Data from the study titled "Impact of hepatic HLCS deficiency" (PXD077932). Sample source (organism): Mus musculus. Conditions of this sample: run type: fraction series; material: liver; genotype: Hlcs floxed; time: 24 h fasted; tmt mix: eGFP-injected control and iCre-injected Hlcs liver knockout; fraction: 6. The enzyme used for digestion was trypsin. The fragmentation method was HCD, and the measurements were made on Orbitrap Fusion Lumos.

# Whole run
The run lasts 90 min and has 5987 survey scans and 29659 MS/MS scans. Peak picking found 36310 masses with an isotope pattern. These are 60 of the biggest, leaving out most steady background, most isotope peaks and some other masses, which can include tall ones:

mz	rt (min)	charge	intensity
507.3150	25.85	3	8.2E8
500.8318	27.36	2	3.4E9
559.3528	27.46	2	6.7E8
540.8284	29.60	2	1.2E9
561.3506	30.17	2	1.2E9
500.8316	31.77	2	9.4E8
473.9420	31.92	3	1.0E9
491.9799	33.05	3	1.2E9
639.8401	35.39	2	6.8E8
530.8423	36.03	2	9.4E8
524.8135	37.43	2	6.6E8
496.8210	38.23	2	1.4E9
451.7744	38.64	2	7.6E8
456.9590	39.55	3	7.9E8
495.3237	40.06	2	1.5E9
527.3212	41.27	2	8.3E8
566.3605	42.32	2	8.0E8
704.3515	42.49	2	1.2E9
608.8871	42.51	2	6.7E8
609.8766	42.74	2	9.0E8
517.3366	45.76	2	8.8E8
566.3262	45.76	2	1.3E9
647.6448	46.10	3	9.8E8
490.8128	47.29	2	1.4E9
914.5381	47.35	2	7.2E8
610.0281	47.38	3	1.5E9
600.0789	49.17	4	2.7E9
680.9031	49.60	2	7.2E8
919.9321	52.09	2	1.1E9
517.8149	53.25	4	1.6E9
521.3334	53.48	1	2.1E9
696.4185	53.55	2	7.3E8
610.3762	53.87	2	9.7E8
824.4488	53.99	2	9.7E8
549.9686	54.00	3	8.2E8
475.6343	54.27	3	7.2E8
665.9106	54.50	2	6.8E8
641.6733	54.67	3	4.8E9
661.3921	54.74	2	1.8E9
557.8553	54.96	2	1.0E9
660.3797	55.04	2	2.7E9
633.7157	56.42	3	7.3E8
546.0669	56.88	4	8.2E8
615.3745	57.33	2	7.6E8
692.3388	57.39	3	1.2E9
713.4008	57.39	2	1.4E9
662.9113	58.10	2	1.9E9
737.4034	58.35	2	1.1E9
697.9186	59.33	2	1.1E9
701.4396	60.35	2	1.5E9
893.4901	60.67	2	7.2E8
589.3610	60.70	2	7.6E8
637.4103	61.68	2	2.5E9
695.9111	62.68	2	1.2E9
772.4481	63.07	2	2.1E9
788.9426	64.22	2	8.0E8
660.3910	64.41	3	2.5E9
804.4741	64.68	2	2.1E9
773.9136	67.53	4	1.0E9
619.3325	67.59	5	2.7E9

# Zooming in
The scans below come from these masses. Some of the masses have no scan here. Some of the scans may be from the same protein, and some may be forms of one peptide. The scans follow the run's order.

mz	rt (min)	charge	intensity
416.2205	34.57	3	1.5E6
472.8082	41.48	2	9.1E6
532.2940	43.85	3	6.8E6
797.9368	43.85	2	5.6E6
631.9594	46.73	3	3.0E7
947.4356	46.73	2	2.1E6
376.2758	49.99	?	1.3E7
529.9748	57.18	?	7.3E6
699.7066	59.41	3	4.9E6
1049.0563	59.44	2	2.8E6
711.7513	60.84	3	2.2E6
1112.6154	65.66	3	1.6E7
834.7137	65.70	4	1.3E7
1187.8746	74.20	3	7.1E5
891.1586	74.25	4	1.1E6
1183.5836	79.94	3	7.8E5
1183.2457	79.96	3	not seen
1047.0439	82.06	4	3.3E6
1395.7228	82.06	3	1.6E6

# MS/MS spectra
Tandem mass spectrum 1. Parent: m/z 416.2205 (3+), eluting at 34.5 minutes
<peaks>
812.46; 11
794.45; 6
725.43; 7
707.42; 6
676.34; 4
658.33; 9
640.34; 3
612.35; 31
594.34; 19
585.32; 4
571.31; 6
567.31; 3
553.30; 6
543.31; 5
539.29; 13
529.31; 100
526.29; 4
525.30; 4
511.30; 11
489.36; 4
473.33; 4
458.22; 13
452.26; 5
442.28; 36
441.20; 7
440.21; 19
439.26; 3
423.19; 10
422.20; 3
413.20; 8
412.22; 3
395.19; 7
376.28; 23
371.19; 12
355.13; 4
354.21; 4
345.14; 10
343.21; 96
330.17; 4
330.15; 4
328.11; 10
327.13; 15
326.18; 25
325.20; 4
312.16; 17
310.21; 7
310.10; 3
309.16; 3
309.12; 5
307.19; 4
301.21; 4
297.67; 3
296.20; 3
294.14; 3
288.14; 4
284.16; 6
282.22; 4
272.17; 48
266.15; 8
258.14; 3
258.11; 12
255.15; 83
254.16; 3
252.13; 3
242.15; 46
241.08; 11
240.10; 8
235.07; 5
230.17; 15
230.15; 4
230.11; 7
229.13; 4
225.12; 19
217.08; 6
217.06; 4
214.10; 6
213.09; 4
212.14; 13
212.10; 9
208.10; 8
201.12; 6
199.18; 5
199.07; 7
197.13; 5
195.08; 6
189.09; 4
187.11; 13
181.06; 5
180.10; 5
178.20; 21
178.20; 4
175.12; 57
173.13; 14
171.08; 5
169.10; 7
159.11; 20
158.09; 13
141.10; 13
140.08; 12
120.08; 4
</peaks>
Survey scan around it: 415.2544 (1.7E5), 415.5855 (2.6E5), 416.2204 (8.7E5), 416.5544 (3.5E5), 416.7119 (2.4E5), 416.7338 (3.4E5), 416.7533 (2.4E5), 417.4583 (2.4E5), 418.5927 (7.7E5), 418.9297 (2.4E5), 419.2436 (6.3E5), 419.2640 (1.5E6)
Peak labels: 175.12 = y1 +R, 272.17 = y2 +P, 343.21 = y3 +A, 442.28 = y4 +V, 529.31 = y5 +S, 676.34 = y6 +M(ox), 242.15 = b2 +LQ, 371.19 = b3 +E, 458.22 = b4 +S, 571.31 = b5 +L, 158.09 = y1-NH3, 254.16 = y2-H2O, 255.15 = y2-NH3, 325.20 = y3-H2O, 326.18 = y3-NH3, 511.30 = y5-H2O, 612.35 = y6-CH4SO, 658.33 = y6-H2O, 330.17 = y6-NH3++, 725.43 = y7-CH4SO, 812.46 = y8-CH4SO, 225.12 = b2-NH3, 440.21 = b4-H2O, 441.20 = b4-NH3, 553.30 = b5-H2O, 543.31 = a5, 141.10 = int(AP-CO), 159.11 = int(SV-CO), 169.10 = int(AP), 173.13 = int(SL-CO), 187.11 = int(SV), 189.09 = int(ES-CO), 199.07 = int(ES-H2O), 201.12 = int(SL), 217.06 = int(M(ox)S-H2O), 217.08 = int(ES), 230.11 = int(QE-CO), 235.07 = int(M(ox)S), 240.10 = int(QE-H2O), 258.11 = int(QE), 258.14 = int(SVA), 327.13 = int(QES-H2O), 345.14 = int(QES)
Rank 1: LQESLM(ox)SVAPR
Posterior probability: 0.99
From: 4-aminobutyrate aminotransferase, mitochondrial (Abat, P61922)

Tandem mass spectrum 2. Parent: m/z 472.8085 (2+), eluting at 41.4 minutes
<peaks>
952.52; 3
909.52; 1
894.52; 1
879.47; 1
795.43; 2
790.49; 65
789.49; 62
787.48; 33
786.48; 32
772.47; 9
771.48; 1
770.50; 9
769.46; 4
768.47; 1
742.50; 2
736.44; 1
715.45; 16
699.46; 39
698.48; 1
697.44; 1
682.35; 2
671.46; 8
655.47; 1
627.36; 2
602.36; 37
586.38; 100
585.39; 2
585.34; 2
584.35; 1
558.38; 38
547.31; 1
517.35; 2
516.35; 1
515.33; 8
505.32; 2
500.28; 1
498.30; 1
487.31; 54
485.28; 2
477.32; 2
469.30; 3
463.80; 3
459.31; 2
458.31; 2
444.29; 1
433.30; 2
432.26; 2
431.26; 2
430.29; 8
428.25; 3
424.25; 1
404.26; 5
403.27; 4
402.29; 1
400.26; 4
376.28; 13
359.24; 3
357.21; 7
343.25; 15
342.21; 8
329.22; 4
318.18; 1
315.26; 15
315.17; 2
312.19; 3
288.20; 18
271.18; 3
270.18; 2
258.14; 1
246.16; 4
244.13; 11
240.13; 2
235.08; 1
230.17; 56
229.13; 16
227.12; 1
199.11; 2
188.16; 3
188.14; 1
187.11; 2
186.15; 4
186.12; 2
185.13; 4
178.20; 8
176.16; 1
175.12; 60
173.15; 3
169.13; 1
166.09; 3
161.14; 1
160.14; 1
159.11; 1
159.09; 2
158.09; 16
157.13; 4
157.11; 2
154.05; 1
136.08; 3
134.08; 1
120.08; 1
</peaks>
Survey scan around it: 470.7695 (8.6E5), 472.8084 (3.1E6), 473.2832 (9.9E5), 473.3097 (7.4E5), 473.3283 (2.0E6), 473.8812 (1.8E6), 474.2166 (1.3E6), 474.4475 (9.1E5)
Peak labels: 175.12 = y1 +R, 246.16 = y2 +A, 359.24 = y3 +I, 458.31 = y4 +V, 515.33 = y5 +G, 602.36 = y6 +S, 343.25 = b1 +(tmt)-I, 430.29 = b2 +S, 487.31 = b3 +G, 586.38 = b4 +V, 699.46 = b5 +I, 770.50 = b6 +A, 157.11 = y1-H2O, 158.09 = y1-NH3, 229.13 = y2-NH3, 342.21 = y3-NH3, 498.30 = y5-NH3, 584.35 = y6-H2O, 585.34 = y6-NH3, 469.30 = b3-H2O, 315.26 = a1, 402.29 = a2, 459.31 = a3, 558.38 = a4, 671.46 = a5, 742.50 = a6, 463.80 = parent-H2O++, 157.13 = int(IA-CO), 185.13 = int(IA), 244.13 = int(SGV), 270.18 = int(GVI), 357.21 = int(SGVI), 230.17 = intact tag
Rank 1: (tmt)-ISGVIAR
Posterior probability: 0.99
From: Death-associated protein 1 (Dap, Q91XC8)

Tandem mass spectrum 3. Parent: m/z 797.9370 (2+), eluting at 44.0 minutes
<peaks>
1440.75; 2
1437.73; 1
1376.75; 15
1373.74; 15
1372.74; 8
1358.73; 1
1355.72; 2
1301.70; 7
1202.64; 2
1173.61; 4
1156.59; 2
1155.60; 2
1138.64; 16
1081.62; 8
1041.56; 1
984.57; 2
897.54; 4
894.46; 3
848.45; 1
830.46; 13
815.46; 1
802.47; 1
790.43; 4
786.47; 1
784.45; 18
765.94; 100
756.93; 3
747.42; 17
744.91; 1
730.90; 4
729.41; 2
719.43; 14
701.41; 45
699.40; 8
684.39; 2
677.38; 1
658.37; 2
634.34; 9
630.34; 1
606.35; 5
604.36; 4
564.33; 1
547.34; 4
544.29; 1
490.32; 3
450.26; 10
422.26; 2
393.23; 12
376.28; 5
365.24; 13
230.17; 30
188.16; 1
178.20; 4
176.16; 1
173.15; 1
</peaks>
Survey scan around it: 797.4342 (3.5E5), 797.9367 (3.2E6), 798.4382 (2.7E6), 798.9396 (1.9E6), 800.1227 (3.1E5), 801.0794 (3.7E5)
Peak labels: 376.28 = y1 +K(tmt), 490.32 = y2 +N, 547.34 = y3 +G, 604.36 = y4 +G, 701.41 = y5 +P, 848.45 = y6 +M(ox), 1202.64 = y10, 393.23 = b1 +(tmt)-Y, 450.26 = b2 +G, 634.34 = b4 +PS, 747.42 = b5 +L, 894.46 = b6 +M(ox), 684.39 = y5-NH3, 784.45 = y6-CH4SO, 897.54 = y7-CH4SO, 984.57 = y8-CH4SO, 1081.62 = y9-CH4SO, 1138.64 = y10-CH4SO, 729.41 = b5-H2O, 830.46 = b6-CH4SO, 1041.56 = b9-CH4SO, 1155.60 = b10-CH4SO, 365.24 = a1, 422.26 = a2, 606.35 = a4, 719.43 = a5, 765.94 = parent-CH4SO++, 230.17 = intact tag
Rank 1: (tmt)-YGPSLM(ox)PGGNK(tmt)
Posterior probability: 0.99
From: 6-phosphogluconate dehydrogenase, decarboxylating (Pgd, Q9DCD0)

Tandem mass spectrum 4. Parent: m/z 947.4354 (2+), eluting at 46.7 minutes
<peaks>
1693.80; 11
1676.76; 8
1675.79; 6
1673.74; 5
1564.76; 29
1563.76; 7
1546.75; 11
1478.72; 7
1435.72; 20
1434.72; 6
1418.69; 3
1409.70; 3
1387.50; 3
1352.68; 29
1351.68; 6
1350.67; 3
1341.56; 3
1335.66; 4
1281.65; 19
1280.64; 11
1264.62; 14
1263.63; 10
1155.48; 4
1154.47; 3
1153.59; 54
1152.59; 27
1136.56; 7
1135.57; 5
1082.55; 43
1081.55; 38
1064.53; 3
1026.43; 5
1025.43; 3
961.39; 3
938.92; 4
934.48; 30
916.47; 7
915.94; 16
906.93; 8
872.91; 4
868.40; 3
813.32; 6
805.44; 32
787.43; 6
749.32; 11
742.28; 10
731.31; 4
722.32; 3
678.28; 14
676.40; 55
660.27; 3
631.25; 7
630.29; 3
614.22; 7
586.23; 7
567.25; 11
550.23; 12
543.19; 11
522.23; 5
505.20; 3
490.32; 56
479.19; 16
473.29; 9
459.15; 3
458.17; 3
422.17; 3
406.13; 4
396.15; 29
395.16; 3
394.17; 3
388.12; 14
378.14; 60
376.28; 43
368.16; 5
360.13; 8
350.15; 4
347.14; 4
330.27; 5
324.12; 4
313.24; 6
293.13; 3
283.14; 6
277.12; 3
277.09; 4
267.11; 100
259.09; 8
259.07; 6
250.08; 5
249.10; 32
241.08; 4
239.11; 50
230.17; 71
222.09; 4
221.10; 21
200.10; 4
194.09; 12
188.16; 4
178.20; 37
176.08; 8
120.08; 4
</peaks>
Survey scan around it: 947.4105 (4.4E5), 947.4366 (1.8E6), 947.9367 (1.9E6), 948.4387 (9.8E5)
Peak labels: 376.28 = y1 +K(tmt), 490.32 = y2 +N, 676.40 = y3 +W, 805.44 = y4 +E, 934.48 = y5 +E, 1081.55 = y6 +F, 1152.59 = y7 +A, 1280.64 = y8 +Q, 1351.68 = y9 +A, 267.11 = b2 +HE, 396.15 = b3 +E, 543.19 = b4 +M(ox), 614.22 = b5 +A, 742.28 = b6 +Q, 813.32 = b7 +A, 473.29 = y2-NH3, 787.43 = y4-H2O, 916.47 = y5-H2O, 1064.53 = y6-NH3, 1135.57 = y7-NH3, 1263.63 = y8-NH3, 1434.72 = y10-CH4SO, 1563.76 = y11-CH4SO, 249.10 = b2-H2O, 378.14 = b3-H2O, 479.19 = b4-CH4SO, 550.23 = b5-CH4SO, 678.28 = b6-CH4SO, 749.32 = b7-CH4SO, 1025.43 = b9-CH4SO, 1154.47 = b10-CH4SO, 239.11 = a2, 368.16 = a3, 586.23 = a5, 938.92 = parent-NH3++, 200.10 = int(AQ), 241.08 = int(EE-H2O), 259.07 = int(EM(ox)-H2O), 259.09 = int(EE), 277.09 = int(EM(ox)), 277.12 = int(FE), 347.14 = int(M(ox)AQ), 388.12 = int(EEM(ox)-H2O), 406.13 = int(EEM(ox)), 120.08 = imm. F, 230.17 = intact tag, 1082.55 = y6 isotope, 1136.56 = y7-NH3 isotope, 1155.48 = b10-CH4SO isotope, 1264.62 = y8-NH3 isotope
Rank 1: HEEM(ox)AQAFEEWNK(tmt)
Posterior probability: 0.99
From: 6-phosphogluconate dehydrogenase, decarboxylating (Pgd, Q9DCD0)

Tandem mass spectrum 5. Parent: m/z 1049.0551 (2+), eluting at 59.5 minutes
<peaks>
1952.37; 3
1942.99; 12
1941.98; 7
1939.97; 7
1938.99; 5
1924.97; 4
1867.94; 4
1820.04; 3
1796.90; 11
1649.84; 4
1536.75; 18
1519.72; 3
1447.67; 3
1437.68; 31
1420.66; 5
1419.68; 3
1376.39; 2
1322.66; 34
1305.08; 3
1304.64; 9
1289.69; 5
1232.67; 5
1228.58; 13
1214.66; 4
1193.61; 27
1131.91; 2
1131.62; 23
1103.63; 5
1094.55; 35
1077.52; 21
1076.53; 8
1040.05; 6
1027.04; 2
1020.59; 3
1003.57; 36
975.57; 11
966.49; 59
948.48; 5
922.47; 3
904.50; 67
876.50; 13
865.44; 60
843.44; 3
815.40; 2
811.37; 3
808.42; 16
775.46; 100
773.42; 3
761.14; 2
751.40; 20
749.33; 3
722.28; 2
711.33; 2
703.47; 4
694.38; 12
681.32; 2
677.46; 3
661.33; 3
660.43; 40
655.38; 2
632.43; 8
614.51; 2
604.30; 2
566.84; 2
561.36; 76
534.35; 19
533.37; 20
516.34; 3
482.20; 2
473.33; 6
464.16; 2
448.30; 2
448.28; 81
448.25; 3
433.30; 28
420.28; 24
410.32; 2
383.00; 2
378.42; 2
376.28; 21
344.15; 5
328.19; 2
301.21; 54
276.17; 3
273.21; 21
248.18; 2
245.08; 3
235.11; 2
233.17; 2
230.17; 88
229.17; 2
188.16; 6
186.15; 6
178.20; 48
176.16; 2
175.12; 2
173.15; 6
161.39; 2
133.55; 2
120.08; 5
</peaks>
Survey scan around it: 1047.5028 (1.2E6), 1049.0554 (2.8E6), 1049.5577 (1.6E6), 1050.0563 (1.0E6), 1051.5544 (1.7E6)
Peak labels: 376.28 = y1 +K(tmt), 433.30 = y2 +G, 534.35 = y3 +T, 694.38 = y4 +C(cam), 751.40 = y5 +G, 808.42 = y6 +G, 865.44 = y7 +G, 966.49 = y8 +T, 1094.55 = y9 +Q, 1193.61 = y10 +V, 1322.66 = y11 +E, 1437.68 = y12 +D, 1536.75 = y13 +V, 1649.84 = y14 +L, 1796.90 = y15 +F, 301.21 = b1 +(tmt)-A, 448.28 = b2 +F, 561.36 = b3 +L, 660.43 = b4 +V, 775.46 = b5 +D, 904.50 = b6 +E, 1003.57 = b7 +V, 1131.62 = b8 +Q, 1232.67 = b9 +T, 1289.69 = b10 +G, 516.34 = y3-H2O, 948.48 = y8-H2O, 1076.53 = y9-H2O, 1077.52 = y9-NH3, 1304.64 = y11-H2O, 1419.68 = y12-H2O, 1420.66 = y12-NH3, 1519.72 = y13-NH3, 1214.66 = b9-H2O, 273.21 = a1, 420.28 = a2, 533.37 = a3, 632.43 = a4, 876.50 = a6, 975.57 = a7, 1103.63 = a8, 1040.05 = parent-H2O++, 245.08 = int(DE), 328.19 = int(LVD), 344.15 = int(VDE), 120.08 = imm. F, 230.17 = intact tag
Rank 1: (tmt)-AFLVDEVQTGGGC(cam)TGK(tmt)
Posterior probability: 0.99
From: 4-aminobutyrate aminotransferase, mitochondrial (Abat, P61922)

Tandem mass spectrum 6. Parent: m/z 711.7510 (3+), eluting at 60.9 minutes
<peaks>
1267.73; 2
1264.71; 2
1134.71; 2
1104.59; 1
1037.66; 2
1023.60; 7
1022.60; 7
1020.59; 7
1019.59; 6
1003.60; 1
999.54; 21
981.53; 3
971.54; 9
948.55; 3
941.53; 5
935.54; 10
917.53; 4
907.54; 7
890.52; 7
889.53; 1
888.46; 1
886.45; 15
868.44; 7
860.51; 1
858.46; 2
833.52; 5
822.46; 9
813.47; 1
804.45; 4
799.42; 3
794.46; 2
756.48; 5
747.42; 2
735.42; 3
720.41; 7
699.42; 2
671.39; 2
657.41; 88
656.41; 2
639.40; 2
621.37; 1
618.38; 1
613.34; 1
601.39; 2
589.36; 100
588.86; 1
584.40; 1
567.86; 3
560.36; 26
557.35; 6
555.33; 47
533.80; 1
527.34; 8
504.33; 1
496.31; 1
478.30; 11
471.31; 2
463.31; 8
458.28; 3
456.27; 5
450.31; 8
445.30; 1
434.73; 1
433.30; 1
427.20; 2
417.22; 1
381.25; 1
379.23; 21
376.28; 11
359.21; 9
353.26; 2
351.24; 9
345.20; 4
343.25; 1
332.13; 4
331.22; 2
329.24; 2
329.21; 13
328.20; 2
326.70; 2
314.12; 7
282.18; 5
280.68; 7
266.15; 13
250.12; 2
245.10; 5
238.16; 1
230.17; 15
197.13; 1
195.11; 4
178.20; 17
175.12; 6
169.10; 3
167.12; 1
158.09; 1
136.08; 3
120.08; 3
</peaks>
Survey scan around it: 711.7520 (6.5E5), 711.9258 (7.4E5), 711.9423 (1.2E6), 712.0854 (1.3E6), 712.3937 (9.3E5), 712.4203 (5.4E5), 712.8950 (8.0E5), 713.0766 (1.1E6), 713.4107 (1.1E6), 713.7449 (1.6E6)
Peak labels: 376.28 = y1 +K(tmt), 463.31 = y2 +S, 560.36 = y3 +P, 280.68 = y3++, 657.41 = y4 +P, 329.21 = y4++, 756.48 = y5 +V, 1037.66 = y8 +PAL, 1134.71 = y9 +P, 567.86 = y9++, 359.21 = b1 +(tmt)-E, 456.27 = b2 +P, 555.33 = b3 +V, 799.42 = b5 +PM(ox), 886.45 = b6 +S, 999.54 = b7 +L, 445.30 = y2-H2O, 639.40 = y4-H2O, 735.42 = b5-CH4SO, 822.46 = b6-CH4SO, 868.44 = b6-H2O, 935.54 = b7-CH4SO, 981.53 = b7-H2O, 331.22 = a1, 527.34 = a3, 858.46 = a6, 971.54 = a7, 167.12 = int(PP-CO), 169.10 = int(PA), 195.11 = int(PP), 197.13 = int(PV), 245.10 = int(PM(ox)), 266.15 = int(PPA), 282.18 = int(PAL), 314.12 = int(PM(ox)S-H2O), 332.13 = int(PM(ox)S), 379.23 = int(LPPA), 381.25 = int(PALV), 478.30 = int(PPALV), 230.17 = intact tag
Rank 1: (tmt)-EPVPM(ox)SLPPALVPPSK(tmt)
Posterior probability: 0.99
From: Epidermal growth factor receptor substrate 15 (Eps15, P42567)

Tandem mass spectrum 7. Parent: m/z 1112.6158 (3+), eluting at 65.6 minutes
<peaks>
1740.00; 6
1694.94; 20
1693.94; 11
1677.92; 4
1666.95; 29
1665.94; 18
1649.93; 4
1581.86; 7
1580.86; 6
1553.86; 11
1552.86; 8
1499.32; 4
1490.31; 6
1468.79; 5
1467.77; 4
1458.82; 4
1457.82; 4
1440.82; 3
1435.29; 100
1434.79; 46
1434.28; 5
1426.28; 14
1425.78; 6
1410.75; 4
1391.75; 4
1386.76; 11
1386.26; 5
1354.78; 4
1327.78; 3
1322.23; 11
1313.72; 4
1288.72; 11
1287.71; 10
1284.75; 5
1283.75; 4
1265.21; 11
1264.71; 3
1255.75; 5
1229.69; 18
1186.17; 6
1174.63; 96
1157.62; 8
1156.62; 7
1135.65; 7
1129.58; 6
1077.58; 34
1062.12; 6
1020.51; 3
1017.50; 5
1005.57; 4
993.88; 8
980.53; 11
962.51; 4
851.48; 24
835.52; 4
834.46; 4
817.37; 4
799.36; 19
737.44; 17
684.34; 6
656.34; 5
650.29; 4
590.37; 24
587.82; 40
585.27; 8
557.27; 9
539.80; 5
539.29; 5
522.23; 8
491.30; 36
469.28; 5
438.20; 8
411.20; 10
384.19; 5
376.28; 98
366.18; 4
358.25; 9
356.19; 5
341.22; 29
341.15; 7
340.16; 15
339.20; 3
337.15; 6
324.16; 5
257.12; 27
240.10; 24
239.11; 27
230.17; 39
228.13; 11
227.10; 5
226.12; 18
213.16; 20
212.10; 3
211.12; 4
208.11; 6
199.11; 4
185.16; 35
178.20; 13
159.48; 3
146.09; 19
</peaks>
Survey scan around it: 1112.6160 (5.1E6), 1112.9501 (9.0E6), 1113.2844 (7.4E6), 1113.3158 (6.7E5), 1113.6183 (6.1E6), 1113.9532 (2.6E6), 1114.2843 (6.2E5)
Peak labels: 376.28 = y1 +K(tmt), 491.30 = y2 +D, 590.37 = y3 +V, 737.44 = y4 +F, 851.48 = y5 +N, 980.53 = y6 +E, 1077.58 = y7 +P, 539.29 = y7++, 1174.63 = y8 +P, 587.82 = y8++, 1287.71 = y9 +L, 1457.82 = y11 +GI, 1264.71 = y21++, 1434.28 = y24++ +PQN, 213.16 = b2 +LV, 341.22 = b3 +Q, 469.28 = b4 +Q, 834.46 = y5-NH3, 962.51 = y6-H2O, 1156.62 = y8-H2O, 1425.78 = y24-NH3++, 185.16 = a2, 199.11 = int(PE-CO), 226.12 = int(QP), 227.10 = int(PE), 228.13 = int(VQ), 257.12 = int(QQ), 324.16 = int(PPE), 339.20 = int(PALG), 340.16 = int(PQN), 341.15 = int(PEN), 356.19 = int(VQQ), 411.20 = int(PQNA), 438.20 = int(PPEN), 585.27 = int(PPENF), 684.34 = int(PPENFV), 230.17 = intact tag, 539.80 = y7++ isotope, 1157.62 = y8-H2O isotope, 1288.72 = y9 isotope, 1426.28 = y24-NH3++ isotope, 1458.82 = y11 isotope
Rank 1: LVQQPQNASTFINRPALGILPPENFVDK(tmt)
Posterior probability: 0.99
From: 4-aminobutyrate aminotransferase, mitochondrial (Abat, P61922)

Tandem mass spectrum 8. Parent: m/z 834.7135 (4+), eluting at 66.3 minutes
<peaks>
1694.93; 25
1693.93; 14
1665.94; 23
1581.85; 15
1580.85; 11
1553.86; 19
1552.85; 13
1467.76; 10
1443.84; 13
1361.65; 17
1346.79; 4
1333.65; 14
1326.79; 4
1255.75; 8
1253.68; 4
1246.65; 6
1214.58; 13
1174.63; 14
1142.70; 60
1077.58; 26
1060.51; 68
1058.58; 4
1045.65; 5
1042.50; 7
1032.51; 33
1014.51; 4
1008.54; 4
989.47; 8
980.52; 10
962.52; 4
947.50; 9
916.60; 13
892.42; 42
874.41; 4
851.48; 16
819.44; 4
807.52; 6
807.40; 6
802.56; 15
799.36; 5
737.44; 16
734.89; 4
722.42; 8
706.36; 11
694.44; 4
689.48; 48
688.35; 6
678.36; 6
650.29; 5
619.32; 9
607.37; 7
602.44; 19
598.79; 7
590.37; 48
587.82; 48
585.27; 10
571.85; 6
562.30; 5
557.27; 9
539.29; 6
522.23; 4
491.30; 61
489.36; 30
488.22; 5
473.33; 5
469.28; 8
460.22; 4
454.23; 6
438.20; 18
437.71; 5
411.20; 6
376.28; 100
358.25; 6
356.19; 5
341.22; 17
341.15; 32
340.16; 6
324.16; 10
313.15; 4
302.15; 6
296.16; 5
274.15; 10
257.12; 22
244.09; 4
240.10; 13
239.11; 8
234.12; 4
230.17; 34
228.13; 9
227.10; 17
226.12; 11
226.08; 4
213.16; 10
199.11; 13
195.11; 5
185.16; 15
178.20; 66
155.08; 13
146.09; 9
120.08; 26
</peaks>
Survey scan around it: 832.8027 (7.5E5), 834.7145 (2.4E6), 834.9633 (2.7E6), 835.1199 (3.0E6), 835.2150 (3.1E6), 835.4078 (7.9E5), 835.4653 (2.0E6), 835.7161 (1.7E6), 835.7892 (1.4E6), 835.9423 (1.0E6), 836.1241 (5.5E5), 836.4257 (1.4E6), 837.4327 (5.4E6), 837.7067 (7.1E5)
The same neutral mass as scan 7, at another charge. Recurring here: scan 7's y3, y4, y5, y6, y7, y7++, y8 and y8++.
Peak labels: 376.28 = y1 +K(tmt), 491.30 = y2 +D, 590.37 = y3 +V, 737.44 = y4 +F, 851.48 = y5 +N, 980.52 = y6 +E, 1077.58 = y7 +P, 539.29 = y7++, 1174.63 = y8 +P, 587.82 = y8++, 213.16 = b2 +LV, 341.22 = b3 +Q, 469.28 = b4 +Q, 962.52 = y6-H2O, 185.16 = a2, 324.16 = int(PPE), 340.16 = int(PQN), 341.15 = int(PEN), 356.19 = int(VQQ), 411.20 = int(PQNA), 438.20 = int(PPEN), 488.22 = int(PENF), 585.27 = int(PPENF), 120.08 = imm. F, 230.17 = intact tag
Rank 1: LVQQPQNASTFINRPALGILPPENFVDK(tmt)
Posterior probability: 0.90
From: 4-aminobutyrate aminotransferase, mitochondrial (Abat, P61922)

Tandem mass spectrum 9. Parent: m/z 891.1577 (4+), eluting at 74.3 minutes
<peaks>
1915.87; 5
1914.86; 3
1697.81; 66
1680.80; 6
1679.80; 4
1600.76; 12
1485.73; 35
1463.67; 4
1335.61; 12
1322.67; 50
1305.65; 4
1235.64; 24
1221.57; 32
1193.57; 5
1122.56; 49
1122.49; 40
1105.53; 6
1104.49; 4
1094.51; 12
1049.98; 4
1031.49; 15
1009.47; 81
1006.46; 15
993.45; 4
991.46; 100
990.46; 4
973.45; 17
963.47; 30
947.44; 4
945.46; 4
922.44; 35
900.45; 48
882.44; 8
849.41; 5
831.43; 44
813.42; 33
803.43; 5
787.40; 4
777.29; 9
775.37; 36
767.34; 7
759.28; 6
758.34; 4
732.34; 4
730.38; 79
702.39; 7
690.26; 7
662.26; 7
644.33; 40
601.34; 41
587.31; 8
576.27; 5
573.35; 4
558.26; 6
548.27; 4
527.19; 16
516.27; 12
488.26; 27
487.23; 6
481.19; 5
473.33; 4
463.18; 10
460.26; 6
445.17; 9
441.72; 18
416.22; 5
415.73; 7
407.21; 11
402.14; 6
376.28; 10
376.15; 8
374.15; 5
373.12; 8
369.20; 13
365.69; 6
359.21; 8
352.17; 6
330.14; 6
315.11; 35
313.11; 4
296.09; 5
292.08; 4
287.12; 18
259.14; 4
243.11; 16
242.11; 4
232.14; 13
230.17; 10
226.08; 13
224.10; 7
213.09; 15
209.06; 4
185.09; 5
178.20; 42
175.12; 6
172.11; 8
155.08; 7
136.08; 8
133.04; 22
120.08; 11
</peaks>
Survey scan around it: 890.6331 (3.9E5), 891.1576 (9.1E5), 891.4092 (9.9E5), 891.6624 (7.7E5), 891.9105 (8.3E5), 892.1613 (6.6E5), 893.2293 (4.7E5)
Peak labels: 175.12 = y1 +R, 232.14 = y2 +G, 369.20 = y3 +H, 516.27 = y4 +F, 587.31 = y5 +A, 644.33 = y6 +G, 775.37 = y7 +M, 922.44 = y8 +F, 1009.47 = y9 +S, 1122.56 = y10 +L, 1235.64 = y11 +I, 1322.67 = y12 +S, 1485.73 = y13 +Y, 1600.76 = y14 +D, 1697.81 = y15 +P, 849.41 = y15++, 1914.86 = y17 +GC(cam), 1006.46 = y18++ +P, 1049.98 = y19++ +S, 359.21 = b1 +(tmt)-E, 488.26 = b2 +E, 601.34 = b3 +L, 730.38 = b4 +E, 831.43 = b5 +T, 991.46 = b6 +C(cam), 1122.49 = b7 +M, 1221.57 = b8 +V, 1335.61 = b9 +N, 1463.67 = b10 +Q, 352.17 = y3-NH3, 758.34 = y7-NH3, 1105.53 = y10-NH3, 1305.65 = y12-NH3, 1679.80 = y15-H2O, 1680.80 = y15-NH3, 813.42 = b5-H2O, 973.45 = b6-H2O, 1104.49 = b7-H2O, 460.26 = a2, 573.35 = a3, 702.39 = a4, 803.43 = a5, 963.47 = a6, 1094.51 = a7, 1193.57 = a8, 155.08 = int(PG), 185.09 = int(SP), 213.09 = int(PD), 224.10 = int(SPG-H2O), 242.11 = int(SPG), 243.11 = int(NQ), 292.08 = int(C(cam)M), 315.11 = int(PGC(cam)), 330.14 = int(NQS), 373.12 = int(C(cam)PD), 376.15 = int(PDY), 402.14 = int(SPGC(cam)), 463.18 = int(PDYS), 527.19 = int(PGC(cam)PD), 576.27 = int(PDYSI), 690.26 = int(PGC(cam)PDY), 120.08 = imm. F, 133.04 = imm. C(cam), 136.08 = imm. Y, 230.17 = intact tag, 1915.87 = y17 isotope
Rank 1: (tmt)-EELETC(cam)MVNQSPGC(cam)PDYSILSFMGAFHGR
Posterior probability: 0.99
From: 4-aminobutyrate aminotransferase, mitochondrial (Abat, P61922)

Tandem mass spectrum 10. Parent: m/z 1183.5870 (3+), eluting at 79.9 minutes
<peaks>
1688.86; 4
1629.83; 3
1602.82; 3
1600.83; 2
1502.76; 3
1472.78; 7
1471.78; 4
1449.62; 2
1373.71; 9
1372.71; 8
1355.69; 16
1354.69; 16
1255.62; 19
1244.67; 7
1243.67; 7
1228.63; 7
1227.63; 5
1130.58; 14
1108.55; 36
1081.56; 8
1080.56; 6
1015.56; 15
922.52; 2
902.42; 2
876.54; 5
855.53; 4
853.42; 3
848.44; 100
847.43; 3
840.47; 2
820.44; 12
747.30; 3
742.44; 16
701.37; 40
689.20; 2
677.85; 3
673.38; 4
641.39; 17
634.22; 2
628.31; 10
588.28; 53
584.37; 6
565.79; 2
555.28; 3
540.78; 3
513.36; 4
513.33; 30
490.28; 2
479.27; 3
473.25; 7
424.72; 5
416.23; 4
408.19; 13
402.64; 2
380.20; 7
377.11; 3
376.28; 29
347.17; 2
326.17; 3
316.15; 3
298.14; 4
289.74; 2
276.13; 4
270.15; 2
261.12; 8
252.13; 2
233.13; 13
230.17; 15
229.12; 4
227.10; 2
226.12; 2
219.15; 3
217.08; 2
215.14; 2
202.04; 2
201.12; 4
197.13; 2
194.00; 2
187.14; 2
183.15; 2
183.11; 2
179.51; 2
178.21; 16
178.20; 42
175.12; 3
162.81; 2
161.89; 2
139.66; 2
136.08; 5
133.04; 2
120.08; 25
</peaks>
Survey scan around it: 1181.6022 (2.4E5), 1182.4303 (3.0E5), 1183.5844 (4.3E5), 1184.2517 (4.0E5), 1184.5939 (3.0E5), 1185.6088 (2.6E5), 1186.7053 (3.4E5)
Peak labels: 376.28 = y1 +K(tmt), 513.33 = y2 +H, 584.37 = y3 +A, 641.39 = y4 +G, 742.44 = y5 +T, 855.53 = y6 +L, 1015.56 = y7 +C(cam), 1130.58 = y8 +D, 565.79 = y8++, 1243.67 = y9 +I, 1372.71 = y10 +E, 1471.78 = y11 +V, 1600.83 = y12 +E, 416.23 = b2 +(tmt)-GE, 588.28 = b4 +GD, 701.37 = b5 +I, 848.44 = b6 +F, 1108.55 = b8 +PY, 1255.62 = b9 +F, 1354.69 = b10 +V, 1629.83 = b13 +FGA, 1355.69 = y10-NH3, 677.85 = y10-H2O++, 673.38 = a5, 820.44 = a6, 1080.56 = a8, 1227.63 = a9, 187.14 = int(LT-CO), 197.13 = int(LT-H2O), 201.12 = int(DI-CO), 215.14 = int(LT), 217.08 = int(SE), 229.12 = int(DI), 233.13 = int(PY-CO), 261.12 = int(PY), 276.13 = int(FGA), 298.14 = int(SEV-H2O), 316.15 = int(SEV), 347.17 = int(FGAA), 377.11 = int(C(cam)SE), 408.19 = int(FPY), 120.08 = imm. F, 133.04 = imm. C(cam), 136.08 = imm. Y, 230.17 = intact tag, 1081.56 = a8 isotope, 1228.63 = a9 isotope, 1244.67 = y9 isotope, 1373.71 = y10 isotope, 1472.78 = y11 isotope
Rank 1: (tmt)-GEGDIFPYFVFGAAC(cam)SEVEIDC(cam)LTGAHK(tmt) isolated at M+1
Posterior probability: 0.99
From: Aldehyde oxidase 3 (Aox3, G3X982)

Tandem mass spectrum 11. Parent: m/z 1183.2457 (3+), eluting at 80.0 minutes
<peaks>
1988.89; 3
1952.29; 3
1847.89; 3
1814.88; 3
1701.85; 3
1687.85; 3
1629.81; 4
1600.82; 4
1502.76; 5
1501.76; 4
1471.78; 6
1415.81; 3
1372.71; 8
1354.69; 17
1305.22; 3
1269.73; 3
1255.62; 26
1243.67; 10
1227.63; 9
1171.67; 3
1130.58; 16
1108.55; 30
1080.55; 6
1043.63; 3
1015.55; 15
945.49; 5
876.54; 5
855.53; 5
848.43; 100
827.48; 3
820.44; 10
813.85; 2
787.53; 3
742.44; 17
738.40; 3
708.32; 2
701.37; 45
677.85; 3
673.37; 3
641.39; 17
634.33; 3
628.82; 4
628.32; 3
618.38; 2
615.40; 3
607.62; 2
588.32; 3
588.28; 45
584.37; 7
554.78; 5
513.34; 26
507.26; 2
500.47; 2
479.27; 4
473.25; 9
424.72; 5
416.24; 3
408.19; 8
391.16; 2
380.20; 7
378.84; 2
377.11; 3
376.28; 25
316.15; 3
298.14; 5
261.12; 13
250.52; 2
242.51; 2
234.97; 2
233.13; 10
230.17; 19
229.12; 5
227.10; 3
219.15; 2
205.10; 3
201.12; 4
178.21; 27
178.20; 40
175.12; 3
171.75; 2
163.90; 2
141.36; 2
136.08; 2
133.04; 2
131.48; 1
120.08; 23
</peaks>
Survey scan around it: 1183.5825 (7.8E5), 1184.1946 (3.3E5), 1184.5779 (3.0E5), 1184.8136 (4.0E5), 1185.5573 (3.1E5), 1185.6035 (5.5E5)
Peak labels: 376.28 = y1 +K(tmt), 513.34 = y2 +H, 584.37 = y3 +A, 641.39 = y4 +G, 742.44 = y5 +T, 855.53 = y6 +L, 1015.55 = y7 +C(cam), 1130.58 = y8 +D, 1243.67 = y9 +I, 1372.71 = y10 +E, 1471.78 = y11 +V, 1600.82 = y12 +E, 1687.85 = y13 +S, 1847.89 = y14 +C(cam), 416.24 = b2 +(tmt)-GE, 588.28 = b4 +GD, 701.37 = b5 +I, 848.43 = b6 +F, 945.49 = b7 +P, 1108.55 = b8 +Y, 1255.62 = b9 +F, 1354.69 = b10 +V, 1501.76 = b11 +F, 1629.81 = b13 +GA, 677.85 = y10-H2O++, 673.37 = a5, 820.44 = a6, 1080.55 = a8, 1227.63 = a9, 201.12 = int(DI-CO), 205.10 = int(FG), 229.12 = int(DI), 233.13 = int(PY-CO), 261.12 = int(PY), 298.14 = int(SEV-H2O), 316.15 = int(SEV), 377.11 = int(C(cam)SE), 408.19 = int(FPY), 507.26 = int(PYFV), 120.08 = imm. F, 133.04 = imm. C(cam), 136.08 = imm. Y, 230.17 = intact tag, 1502.76 = b11 isotope
Rank 1: (tmt)-GEGDIFPYFVFGAAC(cam)SEVEIDC(cam)LTGAHK(tmt)
Posterior probability: 0.99
From: Aldehyde oxidase 3 (Aox3, G3X982)

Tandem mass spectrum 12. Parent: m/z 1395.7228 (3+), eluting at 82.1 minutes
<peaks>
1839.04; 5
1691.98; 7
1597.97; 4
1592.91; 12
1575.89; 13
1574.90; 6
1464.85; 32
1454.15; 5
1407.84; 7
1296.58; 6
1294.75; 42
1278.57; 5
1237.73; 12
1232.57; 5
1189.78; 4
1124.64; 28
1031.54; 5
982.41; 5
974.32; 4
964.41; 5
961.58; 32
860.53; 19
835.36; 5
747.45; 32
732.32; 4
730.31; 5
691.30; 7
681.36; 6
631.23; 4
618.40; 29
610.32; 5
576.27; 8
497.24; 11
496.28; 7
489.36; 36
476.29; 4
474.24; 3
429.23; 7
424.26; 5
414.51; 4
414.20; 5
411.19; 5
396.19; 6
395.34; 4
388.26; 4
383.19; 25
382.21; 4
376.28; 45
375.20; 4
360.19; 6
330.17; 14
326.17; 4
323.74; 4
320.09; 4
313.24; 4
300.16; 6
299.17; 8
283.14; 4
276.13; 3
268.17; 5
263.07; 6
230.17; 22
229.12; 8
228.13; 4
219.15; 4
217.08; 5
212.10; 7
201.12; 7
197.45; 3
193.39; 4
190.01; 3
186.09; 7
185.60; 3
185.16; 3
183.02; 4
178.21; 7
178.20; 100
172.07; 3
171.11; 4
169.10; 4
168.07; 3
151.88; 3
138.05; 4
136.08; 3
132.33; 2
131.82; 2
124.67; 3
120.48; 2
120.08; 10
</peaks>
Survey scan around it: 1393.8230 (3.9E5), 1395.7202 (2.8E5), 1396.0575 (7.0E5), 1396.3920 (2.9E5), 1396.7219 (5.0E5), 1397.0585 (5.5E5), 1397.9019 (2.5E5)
Peak labels: 376.28 = y1 +K(tmt), 489.36 = y2 +L, 618.40 = y3 +E, 747.45 = y4 +E, 860.53 = y5 +L, 961.58 = y6 +T, 1124.64 = y7 +Y, 1237.73 = y8 +L, 1294.75 = y9 +G, 1407.84 = y10 +L, 1464.85 = y11 +G, 1592.91 = y12 +Q, 1691.98 = y13 +V, 1839.04 = y14 +F, 217.08 = b2 +TD, 330.17 = b3 +I, 429.23 = b4 +V, 576.27 = b5 +M(ox), 691.30 = b6 +D, 835.36 = b8 +GS, 982.41 = b9 +F, 1296.58 = b12 +SIN, 1574.90 = y12-H2O, 1575.89 = y12-NH3, 730.31 = b7-H2O, 964.41 = b9-H2O, 1278.57 = b12-H2O, 169.10 = int(PA), 171.11 = int(AV), 186.09 = int(GQ), 201.12 = int(SI), 212.10 = int(NP), 228.13 = int(IN), 229.12 = int(DI), 263.07 = int(M(ox)D), 268.17 = int(PAV), 276.13 = int(GAF), 283.14 = int(NPA), 299.17 = int(IGQ), 300.16 = int(IEG), 320.09 = int(M(ox)DG), 375.20 = int(FVQ), 382.21 = int(NPAV), 383.19 = int(PAVD), 414.20 = int(DIGQ), 496.28 = int(PAVDI), 120.08 = imm. F, 136.08 = imm. Y, 230.17 = intact tag
Rank 1: TDIVM(ox)DGSFSINPAVDIGQIEGAFVQGLGLYTLEELK(tmt)
Posterior probability: 0.99
From: Aldehyde oxidase 3 (Aox3, G3X982)

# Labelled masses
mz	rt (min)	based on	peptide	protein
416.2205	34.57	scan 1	LQESLM(ox)SVAPR	Abat
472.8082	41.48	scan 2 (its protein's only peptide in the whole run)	(tmt)-ISGVIAR	Dap (rests on one peptide)
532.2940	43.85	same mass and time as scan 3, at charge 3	(tmt)-YGPSLM(ox)PGGNK(tmt)	Pgd
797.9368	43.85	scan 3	(tmt)-YGPSLM(ox)PGGNK(tmt)	Pgd
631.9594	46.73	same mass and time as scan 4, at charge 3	HEEM(ox)AQAFEEWNK(tmt)	Pgd
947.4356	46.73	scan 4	HEEM(ox)AQAFEEWNK(tmt)	Pgd
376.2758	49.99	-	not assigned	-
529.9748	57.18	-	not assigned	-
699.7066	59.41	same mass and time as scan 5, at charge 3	(tmt)-AFLVDEVQTGGGC(cam)TGK(tmt)	Abat
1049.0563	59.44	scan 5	(tmt)-AFLVDEVQTGGGC(cam)TGK(tmt)	Abat
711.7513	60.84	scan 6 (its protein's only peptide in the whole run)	(tmt)-EPVPM(ox)SLPPALVPPSK(tmt)	Eps15 (rests on one peptide)
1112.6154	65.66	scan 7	LVQQPQNASTFINRPALGILPPENFVDK(tmt)	Abat
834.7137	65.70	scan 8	LVQQPQNASTFINRPALGILPPENFVDK(tmt)	Abat
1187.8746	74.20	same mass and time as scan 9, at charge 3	(tmt)-EELETC(cam)MVNQSPGC(cam)PDYSILSFMGAFHGR	Abat
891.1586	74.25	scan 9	(tmt)-EELETC(cam)MVNQSPGC(cam)PDYSILSFMGAFHGR	Abat
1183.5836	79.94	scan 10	(tmt)-GEGDIFPYFVFGAAC(cam)SEVEIDC(cam)LTGAHK(tmt) isolated at M+1	Aox3
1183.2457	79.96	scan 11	(tmt)-GEGDIFPYFVFGAAC(cam)SEVEIDC(cam)LTGAHK(tmt)	Aox3
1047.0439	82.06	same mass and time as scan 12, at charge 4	TDIVM(ox)DGSFSINPAVDIGQIEGAFVQGLGLYTLEELK(tmt)	Aox3
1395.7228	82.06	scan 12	TDIVM(ox)DGSFSINPAVDIGQIEGAFVQGLGLYTLEELK(tmt)	Aox3

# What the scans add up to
- Scans 1, 5, 7, 8 and 9: 4 peptides of 4-aminobutyrate aminotransferase, mitochondrial (Abat, P61922). These scans cover residues 115-153, 192-220 and 322-337 of its 500 residues.
- Scans 3 and 4: 2 peptides of 6-phosphogluconate dehydrogenase, decarboxylating (Pgd, Q9DCD0). These scans cover residues 137-147 and 213-225 of its 483 residues.
- Scans 10, 11 and 12: 2 peptides of Aldehyde oxidase 3 (Aox3, G3X982). These scans cover residues 1150-1177 and 1181-1217 of its 1335 residues.